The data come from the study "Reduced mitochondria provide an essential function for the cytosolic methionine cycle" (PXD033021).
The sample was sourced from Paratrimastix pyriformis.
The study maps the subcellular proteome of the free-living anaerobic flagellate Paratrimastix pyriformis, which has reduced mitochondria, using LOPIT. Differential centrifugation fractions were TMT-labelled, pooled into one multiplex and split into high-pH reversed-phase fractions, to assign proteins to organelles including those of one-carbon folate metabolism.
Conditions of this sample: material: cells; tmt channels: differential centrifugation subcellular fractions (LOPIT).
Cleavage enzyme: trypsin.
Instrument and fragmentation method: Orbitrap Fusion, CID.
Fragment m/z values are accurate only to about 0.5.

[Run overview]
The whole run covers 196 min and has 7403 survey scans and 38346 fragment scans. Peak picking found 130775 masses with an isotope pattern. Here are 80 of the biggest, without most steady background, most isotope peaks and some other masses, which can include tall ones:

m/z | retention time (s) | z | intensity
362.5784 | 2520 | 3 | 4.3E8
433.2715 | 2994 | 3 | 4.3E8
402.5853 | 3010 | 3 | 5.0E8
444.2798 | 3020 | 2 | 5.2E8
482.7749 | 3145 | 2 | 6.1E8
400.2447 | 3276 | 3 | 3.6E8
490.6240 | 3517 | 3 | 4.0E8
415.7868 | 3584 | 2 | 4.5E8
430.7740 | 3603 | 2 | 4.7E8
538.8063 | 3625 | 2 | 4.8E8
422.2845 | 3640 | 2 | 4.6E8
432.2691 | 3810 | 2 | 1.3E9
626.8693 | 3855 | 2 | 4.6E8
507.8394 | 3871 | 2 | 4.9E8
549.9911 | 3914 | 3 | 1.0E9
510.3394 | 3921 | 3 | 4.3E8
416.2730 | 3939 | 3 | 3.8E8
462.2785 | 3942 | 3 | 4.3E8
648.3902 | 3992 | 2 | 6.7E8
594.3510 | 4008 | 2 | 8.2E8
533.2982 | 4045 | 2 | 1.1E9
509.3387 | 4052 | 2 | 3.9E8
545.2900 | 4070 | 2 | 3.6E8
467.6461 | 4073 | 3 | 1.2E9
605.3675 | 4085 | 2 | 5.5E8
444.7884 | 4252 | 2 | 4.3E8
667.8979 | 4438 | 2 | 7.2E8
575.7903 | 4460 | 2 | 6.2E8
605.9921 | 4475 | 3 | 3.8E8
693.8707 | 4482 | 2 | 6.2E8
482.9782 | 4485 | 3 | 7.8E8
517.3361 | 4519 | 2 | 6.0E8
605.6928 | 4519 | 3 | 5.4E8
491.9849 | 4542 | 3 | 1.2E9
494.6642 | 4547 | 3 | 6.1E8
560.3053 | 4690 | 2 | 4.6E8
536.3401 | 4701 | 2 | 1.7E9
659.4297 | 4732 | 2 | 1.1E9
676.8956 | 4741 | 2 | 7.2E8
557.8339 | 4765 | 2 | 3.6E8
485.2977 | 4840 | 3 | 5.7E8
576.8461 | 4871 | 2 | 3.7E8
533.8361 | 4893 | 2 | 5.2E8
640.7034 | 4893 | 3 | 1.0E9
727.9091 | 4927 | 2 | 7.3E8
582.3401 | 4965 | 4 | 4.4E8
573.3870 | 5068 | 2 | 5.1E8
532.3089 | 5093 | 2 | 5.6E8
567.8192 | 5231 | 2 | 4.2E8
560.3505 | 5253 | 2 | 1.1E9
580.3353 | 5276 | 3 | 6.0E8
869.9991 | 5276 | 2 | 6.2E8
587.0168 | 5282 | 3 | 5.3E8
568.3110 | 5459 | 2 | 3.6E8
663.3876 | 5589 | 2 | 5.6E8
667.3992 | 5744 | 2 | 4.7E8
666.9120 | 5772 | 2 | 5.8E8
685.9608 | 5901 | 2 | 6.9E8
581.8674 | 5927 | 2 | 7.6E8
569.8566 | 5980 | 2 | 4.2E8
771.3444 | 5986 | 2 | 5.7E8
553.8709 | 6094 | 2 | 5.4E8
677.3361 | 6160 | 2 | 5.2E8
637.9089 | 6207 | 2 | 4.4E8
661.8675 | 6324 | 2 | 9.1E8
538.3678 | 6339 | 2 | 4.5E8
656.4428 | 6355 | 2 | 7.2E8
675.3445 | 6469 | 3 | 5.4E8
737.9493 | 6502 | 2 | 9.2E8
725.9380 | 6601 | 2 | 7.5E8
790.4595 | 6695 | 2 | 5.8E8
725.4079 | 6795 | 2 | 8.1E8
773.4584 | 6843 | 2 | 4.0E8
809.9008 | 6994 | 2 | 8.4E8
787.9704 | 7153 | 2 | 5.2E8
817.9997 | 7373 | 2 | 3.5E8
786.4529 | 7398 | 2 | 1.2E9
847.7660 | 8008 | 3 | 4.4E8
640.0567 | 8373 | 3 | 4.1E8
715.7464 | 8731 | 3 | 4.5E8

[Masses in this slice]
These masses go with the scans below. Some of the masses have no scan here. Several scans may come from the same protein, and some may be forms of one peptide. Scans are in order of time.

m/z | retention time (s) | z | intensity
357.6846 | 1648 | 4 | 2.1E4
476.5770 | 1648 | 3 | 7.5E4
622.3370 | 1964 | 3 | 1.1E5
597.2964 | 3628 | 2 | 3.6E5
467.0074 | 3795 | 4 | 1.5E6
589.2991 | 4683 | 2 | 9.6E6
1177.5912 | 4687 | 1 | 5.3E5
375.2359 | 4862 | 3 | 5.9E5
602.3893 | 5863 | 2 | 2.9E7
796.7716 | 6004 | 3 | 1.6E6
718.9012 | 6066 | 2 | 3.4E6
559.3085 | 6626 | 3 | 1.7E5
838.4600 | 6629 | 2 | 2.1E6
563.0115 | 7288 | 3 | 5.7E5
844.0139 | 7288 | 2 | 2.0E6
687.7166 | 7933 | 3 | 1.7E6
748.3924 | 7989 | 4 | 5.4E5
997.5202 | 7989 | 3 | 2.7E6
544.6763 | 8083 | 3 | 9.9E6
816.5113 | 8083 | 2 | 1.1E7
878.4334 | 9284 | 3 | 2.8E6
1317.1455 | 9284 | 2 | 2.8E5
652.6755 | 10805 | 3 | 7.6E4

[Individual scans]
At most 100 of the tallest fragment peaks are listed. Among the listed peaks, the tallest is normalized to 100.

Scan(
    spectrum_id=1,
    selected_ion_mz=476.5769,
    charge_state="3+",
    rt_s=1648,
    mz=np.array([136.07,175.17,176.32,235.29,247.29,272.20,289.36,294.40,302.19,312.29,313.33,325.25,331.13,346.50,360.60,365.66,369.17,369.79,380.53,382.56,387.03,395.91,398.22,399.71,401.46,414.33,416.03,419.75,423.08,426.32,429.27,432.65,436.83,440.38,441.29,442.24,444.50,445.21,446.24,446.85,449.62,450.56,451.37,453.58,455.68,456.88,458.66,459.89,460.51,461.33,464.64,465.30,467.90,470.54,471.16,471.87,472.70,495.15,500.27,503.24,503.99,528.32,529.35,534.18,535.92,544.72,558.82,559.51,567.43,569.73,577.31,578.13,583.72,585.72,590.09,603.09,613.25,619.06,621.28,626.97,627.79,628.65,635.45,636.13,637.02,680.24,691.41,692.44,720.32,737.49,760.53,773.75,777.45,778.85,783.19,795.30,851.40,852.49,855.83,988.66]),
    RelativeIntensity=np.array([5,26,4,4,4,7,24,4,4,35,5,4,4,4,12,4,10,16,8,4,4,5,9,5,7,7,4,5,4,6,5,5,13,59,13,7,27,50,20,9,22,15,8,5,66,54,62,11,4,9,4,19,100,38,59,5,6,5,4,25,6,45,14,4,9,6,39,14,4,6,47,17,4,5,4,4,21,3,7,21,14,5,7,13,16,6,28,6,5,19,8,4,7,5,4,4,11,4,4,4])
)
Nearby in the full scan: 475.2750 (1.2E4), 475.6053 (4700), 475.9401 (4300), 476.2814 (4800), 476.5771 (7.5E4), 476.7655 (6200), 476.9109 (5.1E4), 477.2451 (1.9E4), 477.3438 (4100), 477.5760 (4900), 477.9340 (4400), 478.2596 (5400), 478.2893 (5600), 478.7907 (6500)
Marked peaks:
175.17: y1 +R
312.29: y2 +H
440.38: y3 +Q
577.31: y4 +H
289.36: y4^2
737.49: y5 +C(cam)
369.17: y5^2
535.92: y8^2 +VAY
528.32: b4
691.41: b5 +Y
851.40: b6 +C(cam)
988.66: b7 +H
558.82: b8^2 +Q
470.54: parent-H2O^3
136.07: Y immonium
441.29: y3 iso1
529.35: b4 iso1
578.13: y4 iso1
692.44: b5 iso1
852.49: b6 iso1
Plausible peptides:
1) (tmt)-AGVAYC(cam)HQHR, 99%

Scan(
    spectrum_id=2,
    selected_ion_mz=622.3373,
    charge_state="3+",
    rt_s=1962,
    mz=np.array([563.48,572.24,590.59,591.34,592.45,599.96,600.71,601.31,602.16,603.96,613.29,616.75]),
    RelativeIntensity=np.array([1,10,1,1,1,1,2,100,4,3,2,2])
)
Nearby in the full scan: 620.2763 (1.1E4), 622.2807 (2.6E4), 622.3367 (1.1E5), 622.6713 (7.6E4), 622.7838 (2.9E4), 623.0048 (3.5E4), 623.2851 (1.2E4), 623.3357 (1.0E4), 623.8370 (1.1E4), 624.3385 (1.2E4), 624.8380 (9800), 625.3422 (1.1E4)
Marked peaks: none made
Plausible peptides: no peptide assigned

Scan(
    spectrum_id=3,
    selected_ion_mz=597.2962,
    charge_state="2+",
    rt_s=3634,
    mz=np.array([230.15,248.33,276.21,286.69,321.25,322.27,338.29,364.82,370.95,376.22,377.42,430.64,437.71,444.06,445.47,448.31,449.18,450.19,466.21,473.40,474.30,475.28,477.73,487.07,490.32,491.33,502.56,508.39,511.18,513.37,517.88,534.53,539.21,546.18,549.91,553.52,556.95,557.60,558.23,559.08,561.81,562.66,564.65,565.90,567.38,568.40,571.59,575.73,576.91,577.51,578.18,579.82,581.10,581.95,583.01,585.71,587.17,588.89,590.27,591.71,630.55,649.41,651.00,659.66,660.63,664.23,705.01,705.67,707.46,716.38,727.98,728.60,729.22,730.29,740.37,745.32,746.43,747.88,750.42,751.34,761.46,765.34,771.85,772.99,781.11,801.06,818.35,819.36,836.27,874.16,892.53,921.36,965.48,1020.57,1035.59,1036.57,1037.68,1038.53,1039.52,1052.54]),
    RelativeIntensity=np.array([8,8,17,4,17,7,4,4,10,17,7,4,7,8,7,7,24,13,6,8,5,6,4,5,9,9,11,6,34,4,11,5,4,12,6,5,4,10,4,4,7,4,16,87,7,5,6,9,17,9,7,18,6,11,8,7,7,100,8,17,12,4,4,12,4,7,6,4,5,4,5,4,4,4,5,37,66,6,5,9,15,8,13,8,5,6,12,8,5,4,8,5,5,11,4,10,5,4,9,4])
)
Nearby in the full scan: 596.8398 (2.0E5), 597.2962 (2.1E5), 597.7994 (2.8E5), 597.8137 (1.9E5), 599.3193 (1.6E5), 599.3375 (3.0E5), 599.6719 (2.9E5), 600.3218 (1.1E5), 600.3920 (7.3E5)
Marked peaks:
376.22: y1 +K(tmt)
490.32: y2 +N
745.32: y5 +PAS
1020.57: y7 +M(ox)Q
511.18: y7^2
321.25: b2 +(ac)-MM(ox)
449.18: b3 +Q
546.18: b4 +P
818.35: b7 +ASN
819.36: b7 iso1
Plausible peptides:
1) (ac)-MM(ox)QPASNK(tmt), 70%
2) (ac)-M(ox)MQPASNK(tmt), 25%
The fragments leave the site open.

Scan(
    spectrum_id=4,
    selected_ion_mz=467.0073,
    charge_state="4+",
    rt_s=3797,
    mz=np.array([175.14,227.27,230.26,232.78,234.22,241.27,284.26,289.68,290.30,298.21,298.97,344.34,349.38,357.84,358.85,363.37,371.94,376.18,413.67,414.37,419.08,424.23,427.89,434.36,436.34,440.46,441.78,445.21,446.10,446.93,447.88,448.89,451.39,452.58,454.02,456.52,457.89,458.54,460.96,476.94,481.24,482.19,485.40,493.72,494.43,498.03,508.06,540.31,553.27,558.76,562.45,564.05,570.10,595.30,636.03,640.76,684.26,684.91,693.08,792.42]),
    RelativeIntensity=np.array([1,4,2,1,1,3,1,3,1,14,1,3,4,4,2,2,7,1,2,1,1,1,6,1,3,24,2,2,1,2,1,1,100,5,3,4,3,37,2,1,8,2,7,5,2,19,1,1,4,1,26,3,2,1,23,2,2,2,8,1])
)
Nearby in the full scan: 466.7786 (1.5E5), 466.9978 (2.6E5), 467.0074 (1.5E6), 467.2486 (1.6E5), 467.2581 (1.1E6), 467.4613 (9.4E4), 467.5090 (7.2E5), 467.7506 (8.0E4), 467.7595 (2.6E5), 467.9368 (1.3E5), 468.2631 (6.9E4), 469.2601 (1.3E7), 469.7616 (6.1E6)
Marked peaks:
440.46: y5^2
498.03: y6^2 +D
562.45: y7^2 +E
636.03: y8^2 +F
693.08: y9^2 +N
344.34: b1 +(tmt)-N
481.24: b2 +H
241.27: b2^2
298.21: b3^2 +N
436.34: b5^2 +FE
493.72: b6^2 +D
482.19: b2 iso1
Plausible peptides:
1) (tmt)-NHNFEDYALK(tmt)R, 99%

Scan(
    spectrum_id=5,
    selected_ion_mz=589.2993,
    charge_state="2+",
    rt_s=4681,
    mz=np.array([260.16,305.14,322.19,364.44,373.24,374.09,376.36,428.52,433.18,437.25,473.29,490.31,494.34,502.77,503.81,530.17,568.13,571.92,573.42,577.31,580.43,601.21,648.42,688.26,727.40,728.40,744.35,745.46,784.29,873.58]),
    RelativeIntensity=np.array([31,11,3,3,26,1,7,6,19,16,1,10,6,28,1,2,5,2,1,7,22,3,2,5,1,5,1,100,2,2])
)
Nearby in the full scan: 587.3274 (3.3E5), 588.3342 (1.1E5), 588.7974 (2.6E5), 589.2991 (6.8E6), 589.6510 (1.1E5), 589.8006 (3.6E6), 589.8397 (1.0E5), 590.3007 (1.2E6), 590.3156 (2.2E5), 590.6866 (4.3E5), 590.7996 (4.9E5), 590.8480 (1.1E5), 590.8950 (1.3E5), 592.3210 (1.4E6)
Marked peaks:
376.36: y1 +K(tmt)
490.31: y2 +N
577.31: y3 +S
648.42: y4 +A
745.46: y5 +P
373.24: y5^2
873.58: y6 +Q
437.25: y6^2
502.77: y7^2 +M
305.14: b2 +(ac)-MM
433.18: b3 +Q
530.17: b4 +P
601.21: b5 +A
688.26: b6 +S
473.29: y2-NH3
727.40: y5-H2O
728.40: y5-NH3
784.29: b7-H2O
580.43: parent-H2O^2
Plausible peptides:
1) (ac)-MMQPASNK(tmt), 99%

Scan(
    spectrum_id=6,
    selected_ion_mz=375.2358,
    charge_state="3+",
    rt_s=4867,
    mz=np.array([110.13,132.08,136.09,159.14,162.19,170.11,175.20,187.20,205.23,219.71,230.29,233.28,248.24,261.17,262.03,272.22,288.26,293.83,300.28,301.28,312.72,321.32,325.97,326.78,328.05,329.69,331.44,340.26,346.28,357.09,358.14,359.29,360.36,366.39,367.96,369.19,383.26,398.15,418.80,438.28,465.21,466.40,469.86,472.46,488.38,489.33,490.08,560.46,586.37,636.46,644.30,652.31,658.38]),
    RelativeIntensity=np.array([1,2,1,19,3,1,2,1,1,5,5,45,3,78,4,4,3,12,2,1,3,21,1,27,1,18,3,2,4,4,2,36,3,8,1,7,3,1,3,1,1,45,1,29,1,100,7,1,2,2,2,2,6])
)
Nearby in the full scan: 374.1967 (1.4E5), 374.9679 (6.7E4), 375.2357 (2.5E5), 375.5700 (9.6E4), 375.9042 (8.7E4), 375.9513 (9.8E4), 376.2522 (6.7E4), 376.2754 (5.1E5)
Marked peaks:
175.20: y1 +R
288.26: y2 +I
359.29: y3 +A
472.46: y4 +L
658.38: y5 +W
329.69: y5^2
466.40: b2 +(tmt)-VH
652.31: b3 +W
326.78: b3^2
383.26: b4^2 +L
418.80: b5^2 +A
159.14: W immonium
360.36: y3 iso1
Plausible peptides:
1) (tmt)-VHWLAIR, 99%

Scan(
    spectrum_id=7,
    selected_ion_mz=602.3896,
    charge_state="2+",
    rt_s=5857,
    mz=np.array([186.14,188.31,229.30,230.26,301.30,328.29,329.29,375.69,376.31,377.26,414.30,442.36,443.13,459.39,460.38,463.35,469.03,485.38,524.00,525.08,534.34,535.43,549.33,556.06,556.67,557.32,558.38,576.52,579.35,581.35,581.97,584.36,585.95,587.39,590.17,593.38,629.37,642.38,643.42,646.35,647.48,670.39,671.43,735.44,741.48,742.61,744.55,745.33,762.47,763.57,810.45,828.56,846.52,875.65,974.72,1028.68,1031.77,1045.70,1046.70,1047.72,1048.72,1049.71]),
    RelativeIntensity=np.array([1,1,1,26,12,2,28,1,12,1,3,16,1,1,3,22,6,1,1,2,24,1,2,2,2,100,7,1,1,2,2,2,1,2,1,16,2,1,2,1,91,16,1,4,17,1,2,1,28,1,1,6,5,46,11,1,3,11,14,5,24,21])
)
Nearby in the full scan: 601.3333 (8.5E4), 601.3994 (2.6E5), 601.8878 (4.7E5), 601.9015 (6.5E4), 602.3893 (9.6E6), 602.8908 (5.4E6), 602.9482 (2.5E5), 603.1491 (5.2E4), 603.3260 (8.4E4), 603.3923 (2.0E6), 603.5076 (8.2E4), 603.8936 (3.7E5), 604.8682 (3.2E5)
Marked peaks:
376.31: y1 +K(tmt)
463.35: y2 +S
534.34: y3 +A
647.48: y4 +L
762.47: y5 +D
875.65: y6 +L
329.29: b1 +(tmt)-V
442.36: b2 +L
557.32: b3 +D
670.39: b4 +L
741.48: b5 +A
828.56: b6 +S
301.30: a1
414.30: a2
593.38: parent-H2O^2
377.26: y1 iso1
535.43: y3 iso1
558.38: b3 iso1
671.43: b4 iso1
742.61: b5 iso1
763.57: y5 iso1
Plausible peptides:
1) (tmt)-VLDLASK(tmt), 99%

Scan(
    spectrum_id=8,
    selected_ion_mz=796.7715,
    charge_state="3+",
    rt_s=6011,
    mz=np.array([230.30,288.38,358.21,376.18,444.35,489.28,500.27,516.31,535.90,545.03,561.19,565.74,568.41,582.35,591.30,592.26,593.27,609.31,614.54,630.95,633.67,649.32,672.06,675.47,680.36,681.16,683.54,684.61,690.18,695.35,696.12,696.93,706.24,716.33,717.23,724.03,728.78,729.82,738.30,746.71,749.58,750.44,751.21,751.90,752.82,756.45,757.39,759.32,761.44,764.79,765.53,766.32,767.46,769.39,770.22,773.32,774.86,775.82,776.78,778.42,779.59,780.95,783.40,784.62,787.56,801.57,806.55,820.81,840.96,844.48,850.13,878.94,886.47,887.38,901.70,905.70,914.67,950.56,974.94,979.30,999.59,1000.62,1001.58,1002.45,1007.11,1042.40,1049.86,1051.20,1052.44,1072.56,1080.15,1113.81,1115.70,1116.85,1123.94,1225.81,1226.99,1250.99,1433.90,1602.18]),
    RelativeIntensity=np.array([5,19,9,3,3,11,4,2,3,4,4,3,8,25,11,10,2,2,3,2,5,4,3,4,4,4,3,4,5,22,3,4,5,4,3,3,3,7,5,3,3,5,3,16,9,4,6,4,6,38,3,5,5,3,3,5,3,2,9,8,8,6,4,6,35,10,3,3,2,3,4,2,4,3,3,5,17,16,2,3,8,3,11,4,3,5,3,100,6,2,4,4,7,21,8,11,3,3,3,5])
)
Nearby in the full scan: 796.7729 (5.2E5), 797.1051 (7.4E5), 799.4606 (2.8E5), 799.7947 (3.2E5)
Marked peaks:
288.38: y2 +LR
787.56: y7
886.47: y8 +V
999.59: y9 +L
1225.81: y11 +PE
950.56: y15^2
358.21: b1 +(tmt)-Q
489.28: b2 +M
806.55: b5 +PGY
582.35: b6^2 +K(tmt)
695.35: b8^2 +PE
751.90: b9^2 +L
801.57: b10^2 +V
850.13: b11^2 +P
914.67: b12^2 +E
1051.20: b15^2 +GTD
568.41: b3-H2O
1000.62: y9 iso1
1226.99: y11 iso1
Plausible peptides:
1) (tmt)-QMPGYK(tmt)PELVPEGTDLR, 99%

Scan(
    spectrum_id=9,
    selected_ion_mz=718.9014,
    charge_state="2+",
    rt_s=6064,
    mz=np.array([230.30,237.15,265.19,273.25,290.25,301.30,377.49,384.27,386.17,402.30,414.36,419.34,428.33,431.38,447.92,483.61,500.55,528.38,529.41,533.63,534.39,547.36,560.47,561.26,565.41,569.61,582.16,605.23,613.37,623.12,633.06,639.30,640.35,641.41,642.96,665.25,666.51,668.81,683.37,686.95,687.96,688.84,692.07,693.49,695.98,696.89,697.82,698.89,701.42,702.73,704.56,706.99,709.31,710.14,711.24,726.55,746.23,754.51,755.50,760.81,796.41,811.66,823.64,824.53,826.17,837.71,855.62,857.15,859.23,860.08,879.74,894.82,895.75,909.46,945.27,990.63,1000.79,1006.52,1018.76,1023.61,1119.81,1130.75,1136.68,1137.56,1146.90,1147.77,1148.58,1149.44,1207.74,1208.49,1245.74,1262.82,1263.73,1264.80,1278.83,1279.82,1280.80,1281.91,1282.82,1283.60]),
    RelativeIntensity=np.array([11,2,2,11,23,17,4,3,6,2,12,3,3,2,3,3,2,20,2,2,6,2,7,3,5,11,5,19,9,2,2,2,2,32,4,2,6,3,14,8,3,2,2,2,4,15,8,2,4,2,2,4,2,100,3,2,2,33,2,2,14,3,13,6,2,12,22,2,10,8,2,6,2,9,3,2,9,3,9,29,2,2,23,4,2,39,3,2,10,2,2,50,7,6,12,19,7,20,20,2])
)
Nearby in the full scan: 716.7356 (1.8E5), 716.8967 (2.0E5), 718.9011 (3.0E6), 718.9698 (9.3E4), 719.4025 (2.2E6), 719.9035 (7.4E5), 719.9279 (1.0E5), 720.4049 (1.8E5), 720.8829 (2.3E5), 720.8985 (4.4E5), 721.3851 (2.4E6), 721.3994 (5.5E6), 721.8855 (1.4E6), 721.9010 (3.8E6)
Marked peaks:
290.25: y2 +DR
419.34: y3 +E
683.37: y5 +TY
796.41: y6 +I
909.46: y7 +L
1023.61: y8 +N
1136.68: y9 +I
301.30: b1 +(tmt)-A
414.36: b2 +I
528.38: b3 +N
641.41: b4 +L
754.51: b5 +I
855.62: b6 +T
1018.76: b7 +Y
1147.77: b8 +E
1262.82: b9 +D
402.30: y3-NH3
1006.52: y8-NH3
273.25: a1
710.14: parent-H2O^2
529.41: b3 iso1
755.50: b5 iso1
1137.56: y9 iso1
1148.58: b8 iso1
1263.73: b9 iso1
Plausible peptides:
1) (tmt)-AINLITYEDR, 99%

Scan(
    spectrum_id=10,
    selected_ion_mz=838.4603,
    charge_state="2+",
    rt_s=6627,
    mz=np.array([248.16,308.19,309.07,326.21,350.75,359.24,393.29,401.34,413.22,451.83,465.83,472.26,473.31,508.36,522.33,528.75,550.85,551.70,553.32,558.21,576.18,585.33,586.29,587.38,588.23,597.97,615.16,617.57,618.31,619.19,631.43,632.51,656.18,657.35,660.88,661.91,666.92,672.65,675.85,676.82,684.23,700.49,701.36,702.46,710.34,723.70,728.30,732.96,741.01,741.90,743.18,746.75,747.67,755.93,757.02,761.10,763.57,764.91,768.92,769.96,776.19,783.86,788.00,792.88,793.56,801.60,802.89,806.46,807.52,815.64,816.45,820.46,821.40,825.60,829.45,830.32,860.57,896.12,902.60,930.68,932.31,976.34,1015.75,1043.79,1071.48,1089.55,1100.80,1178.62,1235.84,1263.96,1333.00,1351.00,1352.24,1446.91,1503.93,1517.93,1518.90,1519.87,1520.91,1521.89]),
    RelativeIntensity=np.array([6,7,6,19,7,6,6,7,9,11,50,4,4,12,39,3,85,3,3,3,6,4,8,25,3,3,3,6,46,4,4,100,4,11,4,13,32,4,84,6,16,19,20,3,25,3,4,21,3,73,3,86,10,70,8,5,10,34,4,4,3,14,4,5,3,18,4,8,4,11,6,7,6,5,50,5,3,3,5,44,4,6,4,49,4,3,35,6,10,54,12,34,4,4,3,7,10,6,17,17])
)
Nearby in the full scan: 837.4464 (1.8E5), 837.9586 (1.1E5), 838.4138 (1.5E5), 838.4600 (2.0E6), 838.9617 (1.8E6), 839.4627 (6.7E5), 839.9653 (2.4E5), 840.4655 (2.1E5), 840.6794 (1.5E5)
Marked peaks:
326.21: y2 +C(cam)F
413.22: y3 +S
576.18: y4 +Y
746.75: y6 +LG
1089.55: y9 +ITE
587.38: b1 +(tmt)-K(tmt)
700.49: b2 +I
801.60: b3 +T
930.68: b4 +E
1043.79: b5 +L
1100.80: b6 +G
550.85: b6^2
1263.96: b7 +Y
632.51: b7^2
1351.00: b8 +S
755.93: b9^2 +C(cam)
308.19: y2-H2O
558.21: y4-H2O
728.30: y6-H2O
1071.48: y9-H2O
783.86: b3-H2O
1333.00: b8-H2O
672.65: a2
902.60: a4
1015.75: a5
1235.84: a7
829.45: parent-H2O^2
588.23: b1 iso1
747.67: y6 iso1
Plausible peptides:
1) (tmt)-K(tmt)ITELGYSC(cam)F, 99%

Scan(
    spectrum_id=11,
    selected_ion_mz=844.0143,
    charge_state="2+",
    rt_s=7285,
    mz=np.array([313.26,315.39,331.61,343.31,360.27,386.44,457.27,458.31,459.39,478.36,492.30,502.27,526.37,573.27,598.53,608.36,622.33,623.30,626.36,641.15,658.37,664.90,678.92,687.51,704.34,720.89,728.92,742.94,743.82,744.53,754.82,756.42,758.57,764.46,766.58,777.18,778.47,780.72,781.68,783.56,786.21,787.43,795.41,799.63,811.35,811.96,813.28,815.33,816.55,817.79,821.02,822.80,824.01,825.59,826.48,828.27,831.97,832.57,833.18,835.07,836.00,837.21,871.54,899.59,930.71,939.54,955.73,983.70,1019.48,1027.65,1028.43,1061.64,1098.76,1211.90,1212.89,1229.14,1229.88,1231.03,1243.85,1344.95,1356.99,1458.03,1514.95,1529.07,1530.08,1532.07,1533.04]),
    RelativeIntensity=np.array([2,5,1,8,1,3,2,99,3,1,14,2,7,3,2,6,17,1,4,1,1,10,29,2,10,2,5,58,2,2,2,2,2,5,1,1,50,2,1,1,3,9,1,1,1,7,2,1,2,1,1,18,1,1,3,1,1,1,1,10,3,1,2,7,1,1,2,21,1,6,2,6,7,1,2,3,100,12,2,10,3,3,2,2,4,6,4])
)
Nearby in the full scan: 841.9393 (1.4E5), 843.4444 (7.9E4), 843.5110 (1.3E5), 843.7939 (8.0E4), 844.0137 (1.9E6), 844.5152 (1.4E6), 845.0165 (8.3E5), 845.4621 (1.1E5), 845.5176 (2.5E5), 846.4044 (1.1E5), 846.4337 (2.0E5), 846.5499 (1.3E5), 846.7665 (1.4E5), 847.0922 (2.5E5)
Marked peaks:
704.34: y6
1061.64: y7 +K(tmt)
1229.88: y9 +PA
1344.95: y10 +D
343.31: b1 +(tmt)-L
458.31: b2 +D
626.36: b4 +PA
983.70: b5 +K(tmt)
492.30: b5^2
622.33: b7^2 +PY
1356.99: b8 +I
678.92: b8^2
742.94: b9^2 +Q
778.47: b10^2 +A
687.51: y6-NH3
608.36: b4-H2O
315.39: a1
835.07: parent-H2O^2
459.39: b2 iso1
1231.03: y9 iso1
Plausible peptides:
1) (tmt)-LDPAK(tmt)PYIQAL, 99%

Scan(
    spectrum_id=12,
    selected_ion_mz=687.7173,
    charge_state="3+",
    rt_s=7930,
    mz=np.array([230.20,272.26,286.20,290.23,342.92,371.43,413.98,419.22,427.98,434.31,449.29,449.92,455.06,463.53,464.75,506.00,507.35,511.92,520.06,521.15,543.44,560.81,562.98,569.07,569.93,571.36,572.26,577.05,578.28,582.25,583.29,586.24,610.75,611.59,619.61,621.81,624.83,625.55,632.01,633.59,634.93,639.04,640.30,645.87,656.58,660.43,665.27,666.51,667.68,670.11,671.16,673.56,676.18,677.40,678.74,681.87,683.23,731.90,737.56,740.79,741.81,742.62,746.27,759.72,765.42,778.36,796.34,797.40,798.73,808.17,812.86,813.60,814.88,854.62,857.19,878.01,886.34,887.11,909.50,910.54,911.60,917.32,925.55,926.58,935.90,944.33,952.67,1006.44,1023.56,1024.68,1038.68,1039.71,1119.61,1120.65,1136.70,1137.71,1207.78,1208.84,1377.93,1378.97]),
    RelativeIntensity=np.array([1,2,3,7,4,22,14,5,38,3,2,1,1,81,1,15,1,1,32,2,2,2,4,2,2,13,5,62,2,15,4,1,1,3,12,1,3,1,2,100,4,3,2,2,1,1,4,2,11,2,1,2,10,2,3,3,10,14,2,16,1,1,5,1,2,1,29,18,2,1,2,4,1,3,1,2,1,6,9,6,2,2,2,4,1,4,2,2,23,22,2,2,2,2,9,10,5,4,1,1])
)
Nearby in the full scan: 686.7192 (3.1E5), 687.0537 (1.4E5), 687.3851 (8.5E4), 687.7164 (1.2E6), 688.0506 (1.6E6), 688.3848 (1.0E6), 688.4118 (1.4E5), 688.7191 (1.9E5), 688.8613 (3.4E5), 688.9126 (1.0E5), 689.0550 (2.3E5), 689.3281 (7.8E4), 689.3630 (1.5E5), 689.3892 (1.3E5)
Compared with scan 9, this peptide measures about 624.34 Da heavier. Shared peaks include scan 9's y2, y3, y5, y6, y7, y8 and y9. Shifted by that mass: scan 9's b1 to 925.55 (b7 here).
Marked peaks:
290.23: y2 +DR
419.22: y3 +E
582.25: y4 +Y
683.23: y5 +T
796.34: y6 +I
909.50: y7 +L
1023.56: y8 +N
1136.70: y9 +I
569.07: y9^2
1207.78: y10 +A
434.31: b2 +(tmt)-FG
571.36: b3 +H
286.20: b3^2
342.92: b4^2 +L
371.43: b5^2 +G
854.62: b6 +L
427.98: b6^2
925.55: b7 +A
463.53: b7^2
520.06: b8^2 +I
577.05: b9^2 +N
633.59: b10^2 +L
740.79: b12^2 +IT
944.33: b15^2 +YED
665.27: y5-H2O
731.90: b12-H2O^2 or b12-NH3^2
572.26: b3 iso1
583.29: y4 iso1
797.40: y6 iso1
910.54: y7 iso1
1208.84: y10 iso1
Plausible peptides:
1) (tmt)-FGHLGLAINLITYEDR, 99%

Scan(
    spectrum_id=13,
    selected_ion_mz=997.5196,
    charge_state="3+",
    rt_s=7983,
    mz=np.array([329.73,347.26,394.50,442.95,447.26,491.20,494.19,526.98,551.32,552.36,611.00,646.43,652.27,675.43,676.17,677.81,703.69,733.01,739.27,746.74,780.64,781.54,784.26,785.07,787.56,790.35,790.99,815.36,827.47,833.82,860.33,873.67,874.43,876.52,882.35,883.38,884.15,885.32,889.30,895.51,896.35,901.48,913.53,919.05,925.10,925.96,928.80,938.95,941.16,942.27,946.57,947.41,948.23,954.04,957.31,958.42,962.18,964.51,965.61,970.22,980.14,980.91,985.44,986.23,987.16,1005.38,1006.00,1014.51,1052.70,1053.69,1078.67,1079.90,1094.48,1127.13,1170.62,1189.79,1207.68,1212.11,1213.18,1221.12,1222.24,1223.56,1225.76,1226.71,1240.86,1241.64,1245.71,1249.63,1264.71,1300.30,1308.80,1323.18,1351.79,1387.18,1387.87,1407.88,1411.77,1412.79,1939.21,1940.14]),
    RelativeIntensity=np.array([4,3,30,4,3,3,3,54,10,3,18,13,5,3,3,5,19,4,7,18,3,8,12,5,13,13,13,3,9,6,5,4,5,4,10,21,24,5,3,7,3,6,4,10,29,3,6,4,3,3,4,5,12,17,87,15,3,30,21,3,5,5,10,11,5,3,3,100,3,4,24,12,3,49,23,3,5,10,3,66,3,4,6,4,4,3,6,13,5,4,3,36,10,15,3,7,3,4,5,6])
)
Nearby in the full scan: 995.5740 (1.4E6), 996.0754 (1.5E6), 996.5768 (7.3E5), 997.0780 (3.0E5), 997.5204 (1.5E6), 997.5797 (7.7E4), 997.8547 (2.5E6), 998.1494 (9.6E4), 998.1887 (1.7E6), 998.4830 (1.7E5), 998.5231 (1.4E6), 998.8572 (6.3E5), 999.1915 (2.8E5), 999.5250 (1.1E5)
Marked peaks:
347.26: y4
494.19: y5 +F
551.32: y6 +G
652.27: y7 +T
739.27: y8 +S
964.51: y10 +PQ
1078.67: y11 +N
1225.76: y12 +F
1411.77: y13 +W
787.56: b3 +(tmt)-K(tmt)AE
394.50: b3^2
442.95: b4^2 +P
1052.70: b6 +PA
526.98: b6^2
611.00: b8^2 +PA
646.43: b9^2 +A
703.69: b10^2 +N
790.35: b12^2 +SS
883.38: b13^2 +W
957.31: b14^2 +F
1014.51: b15^2 +N
1221.12: b19^2
1249.63: b20^2 +G
1323.18: b21^2 +F
1387.18: b23^2 +GA
946.57: y10-H2O
1387.87: b10-H2O
948.23: b14-H2O^2
1212.11: b19-H2O^2 or b19-NH3^2
552.36: y6 iso1
965.61: y10 iso1
1226.71: y12 iso1
Plausible peptides:
1) (tmt)-K(tmt)AEPPAPAANSSWFNPQSTGFGASL, 99%

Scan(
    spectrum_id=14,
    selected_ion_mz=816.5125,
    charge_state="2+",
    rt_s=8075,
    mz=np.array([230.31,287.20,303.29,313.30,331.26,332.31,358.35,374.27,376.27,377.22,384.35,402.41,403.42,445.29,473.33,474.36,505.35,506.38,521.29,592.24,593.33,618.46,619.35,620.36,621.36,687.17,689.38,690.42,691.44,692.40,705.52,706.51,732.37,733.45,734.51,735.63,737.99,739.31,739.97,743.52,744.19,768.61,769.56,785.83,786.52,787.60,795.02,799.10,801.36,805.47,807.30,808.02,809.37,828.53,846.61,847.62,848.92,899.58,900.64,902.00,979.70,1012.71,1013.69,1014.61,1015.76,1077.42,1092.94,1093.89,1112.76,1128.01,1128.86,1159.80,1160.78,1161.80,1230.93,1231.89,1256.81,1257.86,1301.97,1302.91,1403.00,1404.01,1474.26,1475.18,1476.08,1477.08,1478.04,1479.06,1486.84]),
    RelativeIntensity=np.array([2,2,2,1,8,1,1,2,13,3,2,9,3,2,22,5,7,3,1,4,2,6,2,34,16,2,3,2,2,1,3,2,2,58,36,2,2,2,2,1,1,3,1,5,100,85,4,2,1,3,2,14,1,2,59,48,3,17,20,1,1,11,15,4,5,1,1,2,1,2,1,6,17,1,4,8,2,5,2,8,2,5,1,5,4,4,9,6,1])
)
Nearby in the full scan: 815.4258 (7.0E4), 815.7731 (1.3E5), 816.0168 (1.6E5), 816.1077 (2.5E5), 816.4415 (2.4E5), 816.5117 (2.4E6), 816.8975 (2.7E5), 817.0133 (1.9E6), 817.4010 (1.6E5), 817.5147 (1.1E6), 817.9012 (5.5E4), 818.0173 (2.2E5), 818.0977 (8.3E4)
Marked peaks:
376.27: y1 +K(tmt)
505.35: y2 +E
618.46: y3 +L
689.38: y4 +A
786.52: y5 +P
899.58: y6 +I
1012.71: y7 +L
1159.80: y8 +F
1230.93: y9 +A
331.26: b1 +(tmt)-T
402.41: b2 +A
473.33: b3 +A
620.36: b4 +F
733.45: b5 +L
846.61: b6 +I
1014.61: b8 +PA
1256.81: b10 +LE
768.61: y5-H2O
303.29: a1
445.29: a3
705.52: a5
377.22: y1 iso1
403.42: b2 iso1
474.36: b3 iso1
506.38: y2 iso1
619.35: y3 iso1
621.36: b4 iso1
Plausible peptides:
1) (tmt)-TAAFLIPALEK(tmt), 99%

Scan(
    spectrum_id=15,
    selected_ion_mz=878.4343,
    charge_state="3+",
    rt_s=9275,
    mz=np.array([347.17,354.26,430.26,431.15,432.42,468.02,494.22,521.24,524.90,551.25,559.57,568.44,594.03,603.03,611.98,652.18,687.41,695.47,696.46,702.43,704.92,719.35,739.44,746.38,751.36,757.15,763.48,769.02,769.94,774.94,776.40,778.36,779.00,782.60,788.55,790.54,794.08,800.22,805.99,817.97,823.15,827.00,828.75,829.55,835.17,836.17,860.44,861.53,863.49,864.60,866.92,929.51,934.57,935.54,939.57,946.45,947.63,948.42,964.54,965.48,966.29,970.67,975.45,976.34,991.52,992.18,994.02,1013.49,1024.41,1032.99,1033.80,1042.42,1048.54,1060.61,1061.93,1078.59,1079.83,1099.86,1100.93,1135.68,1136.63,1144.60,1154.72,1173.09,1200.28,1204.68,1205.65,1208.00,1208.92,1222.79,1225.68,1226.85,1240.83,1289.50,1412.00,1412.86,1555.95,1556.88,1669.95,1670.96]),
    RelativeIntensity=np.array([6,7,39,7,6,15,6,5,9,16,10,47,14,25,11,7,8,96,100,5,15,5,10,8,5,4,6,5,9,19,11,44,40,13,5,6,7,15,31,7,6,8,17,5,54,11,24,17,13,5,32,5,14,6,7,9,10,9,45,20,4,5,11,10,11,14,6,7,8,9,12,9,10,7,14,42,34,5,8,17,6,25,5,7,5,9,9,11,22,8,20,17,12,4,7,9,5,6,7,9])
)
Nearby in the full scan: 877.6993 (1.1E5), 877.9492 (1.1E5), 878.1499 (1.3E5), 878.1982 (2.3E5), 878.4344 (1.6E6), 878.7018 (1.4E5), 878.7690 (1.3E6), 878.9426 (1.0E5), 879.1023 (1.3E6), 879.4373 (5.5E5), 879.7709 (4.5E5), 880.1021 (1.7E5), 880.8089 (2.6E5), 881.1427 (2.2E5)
Relative to scan 13, the neutral mass is about 357.26 Da lighter. Shared peaks include that scan's y4, y5, y6, y8, y10, y11 and y12. Moved by the same mass, divided by the ion's charge: that scan's b3 to 430.26 (b2 here), b6 to 695.47 (b5 here), b9^2 to 468.02 (b8^2 here), b13^2 to 704.92 (b12^2 here), b14^2 to 778.36 (b13^2 here).
Marked peaks:
347.17: y4
494.22: y5 +F
551.25: y6 +G
739.44: y8 +ST
964.54: y10 +PQ
1078.59: y11 +N
1225.68: y12 +F
430.26: b2 +(tmt)-AE
695.47: b5 +PPA
863.49: b7 +PA
934.57: b8 +A
468.02: b8^2
1048.54: b9 +N
1135.68: b10 +S
568.44: b10^2
1222.79: b11 +S
704.92: b12^2 +W
1555.95: b13 +F
778.36: b13^2
1669.95: b14 +N
991.52: b17^2 +PQS
1042.42: b18^2 +T
1208.00: b22^2
946.45: y10-H2O
1060.61: y11-H2O
1204.68: b11-H2O
1205.65: b11-NH3
431.15: b2 iso1
864.60: b7 iso1
935.54: b8 iso1
965.48: y10 iso1
1136.63: b10 iso1
1226.85: y12 iso1
1670.96: b14 iso1
Plausible peptides:
1) (tmt)-AEPPAPAANSSWFNPQSTGFGASL, 99%

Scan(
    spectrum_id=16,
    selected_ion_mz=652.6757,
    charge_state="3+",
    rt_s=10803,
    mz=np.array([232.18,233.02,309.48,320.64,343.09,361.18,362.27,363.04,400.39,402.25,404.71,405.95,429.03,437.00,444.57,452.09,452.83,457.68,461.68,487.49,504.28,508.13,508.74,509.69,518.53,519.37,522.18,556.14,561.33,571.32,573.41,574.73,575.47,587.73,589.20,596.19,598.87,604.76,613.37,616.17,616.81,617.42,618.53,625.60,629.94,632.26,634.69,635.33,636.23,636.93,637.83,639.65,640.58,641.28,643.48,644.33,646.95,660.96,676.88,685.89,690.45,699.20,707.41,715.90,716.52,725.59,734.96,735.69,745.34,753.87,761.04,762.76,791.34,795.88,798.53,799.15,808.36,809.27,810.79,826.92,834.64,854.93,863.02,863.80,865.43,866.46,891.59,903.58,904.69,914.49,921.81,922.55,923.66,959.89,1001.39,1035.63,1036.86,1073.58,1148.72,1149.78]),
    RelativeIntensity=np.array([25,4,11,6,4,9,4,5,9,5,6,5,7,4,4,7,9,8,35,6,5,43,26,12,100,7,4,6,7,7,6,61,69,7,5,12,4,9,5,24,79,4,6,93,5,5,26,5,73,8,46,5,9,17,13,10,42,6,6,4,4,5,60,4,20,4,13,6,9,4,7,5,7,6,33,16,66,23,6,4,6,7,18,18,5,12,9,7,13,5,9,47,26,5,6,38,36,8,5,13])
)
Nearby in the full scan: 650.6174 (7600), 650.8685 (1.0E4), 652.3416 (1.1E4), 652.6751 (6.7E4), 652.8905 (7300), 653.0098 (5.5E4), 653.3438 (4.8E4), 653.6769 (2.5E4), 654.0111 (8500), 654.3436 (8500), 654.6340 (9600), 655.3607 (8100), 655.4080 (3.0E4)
Marked peaks:
232.18: y2 +GR
361.18: y3 +E
508.13: y4 +F
636.23: y5 +Q
707.41: y6 +A
808.36: y7 +T
404.71: y7^2
461.68: y8^2 +L
865.43: b5
922.55: b6 +G
1035.63: b7 +L
518.53: b7^2
1148.72: b8 +L
574.73: b8^2
625.60: b9^2 +T
798.53: b12^2 +AQF
863.02: b13^2 +E
891.59: b14^2 +G
646.95: parent-H2O^3
809.27: y7 iso1
923.66: b6 iso1
Plausible peptides:
1) (tmt)-LEDFMGLLTAQFEGR, 99%

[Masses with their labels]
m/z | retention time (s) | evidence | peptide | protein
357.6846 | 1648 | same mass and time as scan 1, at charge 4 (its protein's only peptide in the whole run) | (tmt)-AGVAYC(cam)HQHR | Cell division control protein 2 (A0ABQ8UDE9) (rests on one peptide)
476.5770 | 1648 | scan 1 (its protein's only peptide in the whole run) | (tmt)-AGVAYC(cam)HQHR | Cell division control protein 2 (A0ABQ8UDE9) (rests on one peptide)
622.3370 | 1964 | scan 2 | no label | -
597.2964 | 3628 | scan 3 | (ac)-MM(ox)QPASNK(tmt) (site uncertain) | DUF4203 domain-containing protein (A0ABQ8UGZ8)
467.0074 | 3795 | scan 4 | (tmt)-NHNFEDYALK(tmt)R | DEAD-box ATP-dependent RNA helicase 6 (A0ABQ8UKN7)
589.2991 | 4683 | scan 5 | (ac)-MMQPASNK(tmt) | DUF4203 domain-containing protein (A0ABQ8UGZ8)
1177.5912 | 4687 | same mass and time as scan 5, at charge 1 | (ac)-MMQPASNK(tmt) | DUF4203 domain-containing protein (A0ABQ8UGZ8)
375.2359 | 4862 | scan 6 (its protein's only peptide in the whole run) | (tmt)-VHWLAIR | Glutamine synthetase (A0ABQ8USP6) (rests on one peptide)
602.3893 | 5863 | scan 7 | (tmt)-VLDLASK(tmt) | DEAD-box ATP-dependent RNA helicase 6 (A0ABQ8UKN7)
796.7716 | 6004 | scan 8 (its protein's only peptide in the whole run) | (tmt)-QMPGYK(tmt)PELVPEGTDLR | Uncharacterized protein (A0ABQ8UE11) (rests on one peptide)
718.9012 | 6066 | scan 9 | (tmt)-AINLITYEDR | DEAD-box ATP-dependent RNA helicase 6 (A0ABQ8UKN7)
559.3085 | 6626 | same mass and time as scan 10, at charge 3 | (tmt)-K(tmt)ITELGYSC(cam)F | DEAD-box ATP-dependent RNA helicase 6 (A0ABQ8UKN7)
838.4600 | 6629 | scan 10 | (tmt)-K(tmt)ITELGYSC(cam)F | DEAD-box ATP-dependent RNA helicase 6 (A0ABQ8UKN7)
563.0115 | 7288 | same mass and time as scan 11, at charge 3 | (tmt)-LDPAK(tmt)PYIQAL | DEAD-box ATP-dependent RNA helicase 6 (A0ABQ8UKN7)
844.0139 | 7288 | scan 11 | (tmt)-LDPAK(tmt)PYIQAL | DEAD-box ATP-dependent RNA helicase 6 (A0ABQ8UKN7)
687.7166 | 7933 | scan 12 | (tmt)-FGHLGLAINLITYEDR | DEAD-box ATP-dependent RNA helicase 6 (A0ABQ8UKN7)
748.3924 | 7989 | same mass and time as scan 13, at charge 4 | (tmt)-K(tmt)AEPPAPAANSSWFNPQSTGFGASL | DUF4203 domain-containing protein (A0ABQ8UGZ8)
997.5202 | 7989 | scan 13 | (tmt)-K(tmt)AEPPAPAANSSWFNPQSTGFGASL | DUF4203 domain-containing protein (A0ABQ8UGZ8)
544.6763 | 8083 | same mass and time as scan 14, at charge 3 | (tmt)-TAAFLIPALEK(tmt) | DEAD-box ATP-dependent RNA helicase 6 (A0ABQ8UKN7)
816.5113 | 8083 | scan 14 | (tmt)-TAAFLIPALEK(tmt) | DEAD-box ATP-dependent RNA helicase 6 (A0ABQ8UKN7)
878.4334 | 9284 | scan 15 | (tmt)-AEPPAPAANSSWFNPQSTGFGASL | DUF4203 domain-containing protein (A0ABQ8UGZ8)
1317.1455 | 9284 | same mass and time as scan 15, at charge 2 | (tmt)-AEPPAPAANSSWFNPQSTGFGASL | DUF4203 domain-containing protein (A0ABQ8UGZ8)
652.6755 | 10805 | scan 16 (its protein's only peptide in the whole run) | (tmt)-LEDFMGLLTAQFEGR | Uncharacterized protein (A0ABQ8UJN3) (rests on one peptide)

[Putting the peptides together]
- Scans 3, 5, 13 and 15: 3 peptides of DUF4203 domain-containing protein (PAPYR_6830, A0ABQ8UGZ8). These scans cover residues 1-8 and 265-289 of its 289 residues.
- Scans 4, 7, 9, 10, 11, 12 and 14: 7 peptides of DEAD-box ATP-dependent RNA helicase 6 (PAPYR_4172, A0ABQ8UKN7). These scans cover residues 94-104, 146-167, 224-230, 351-360 and 426-441 of its 474 residues.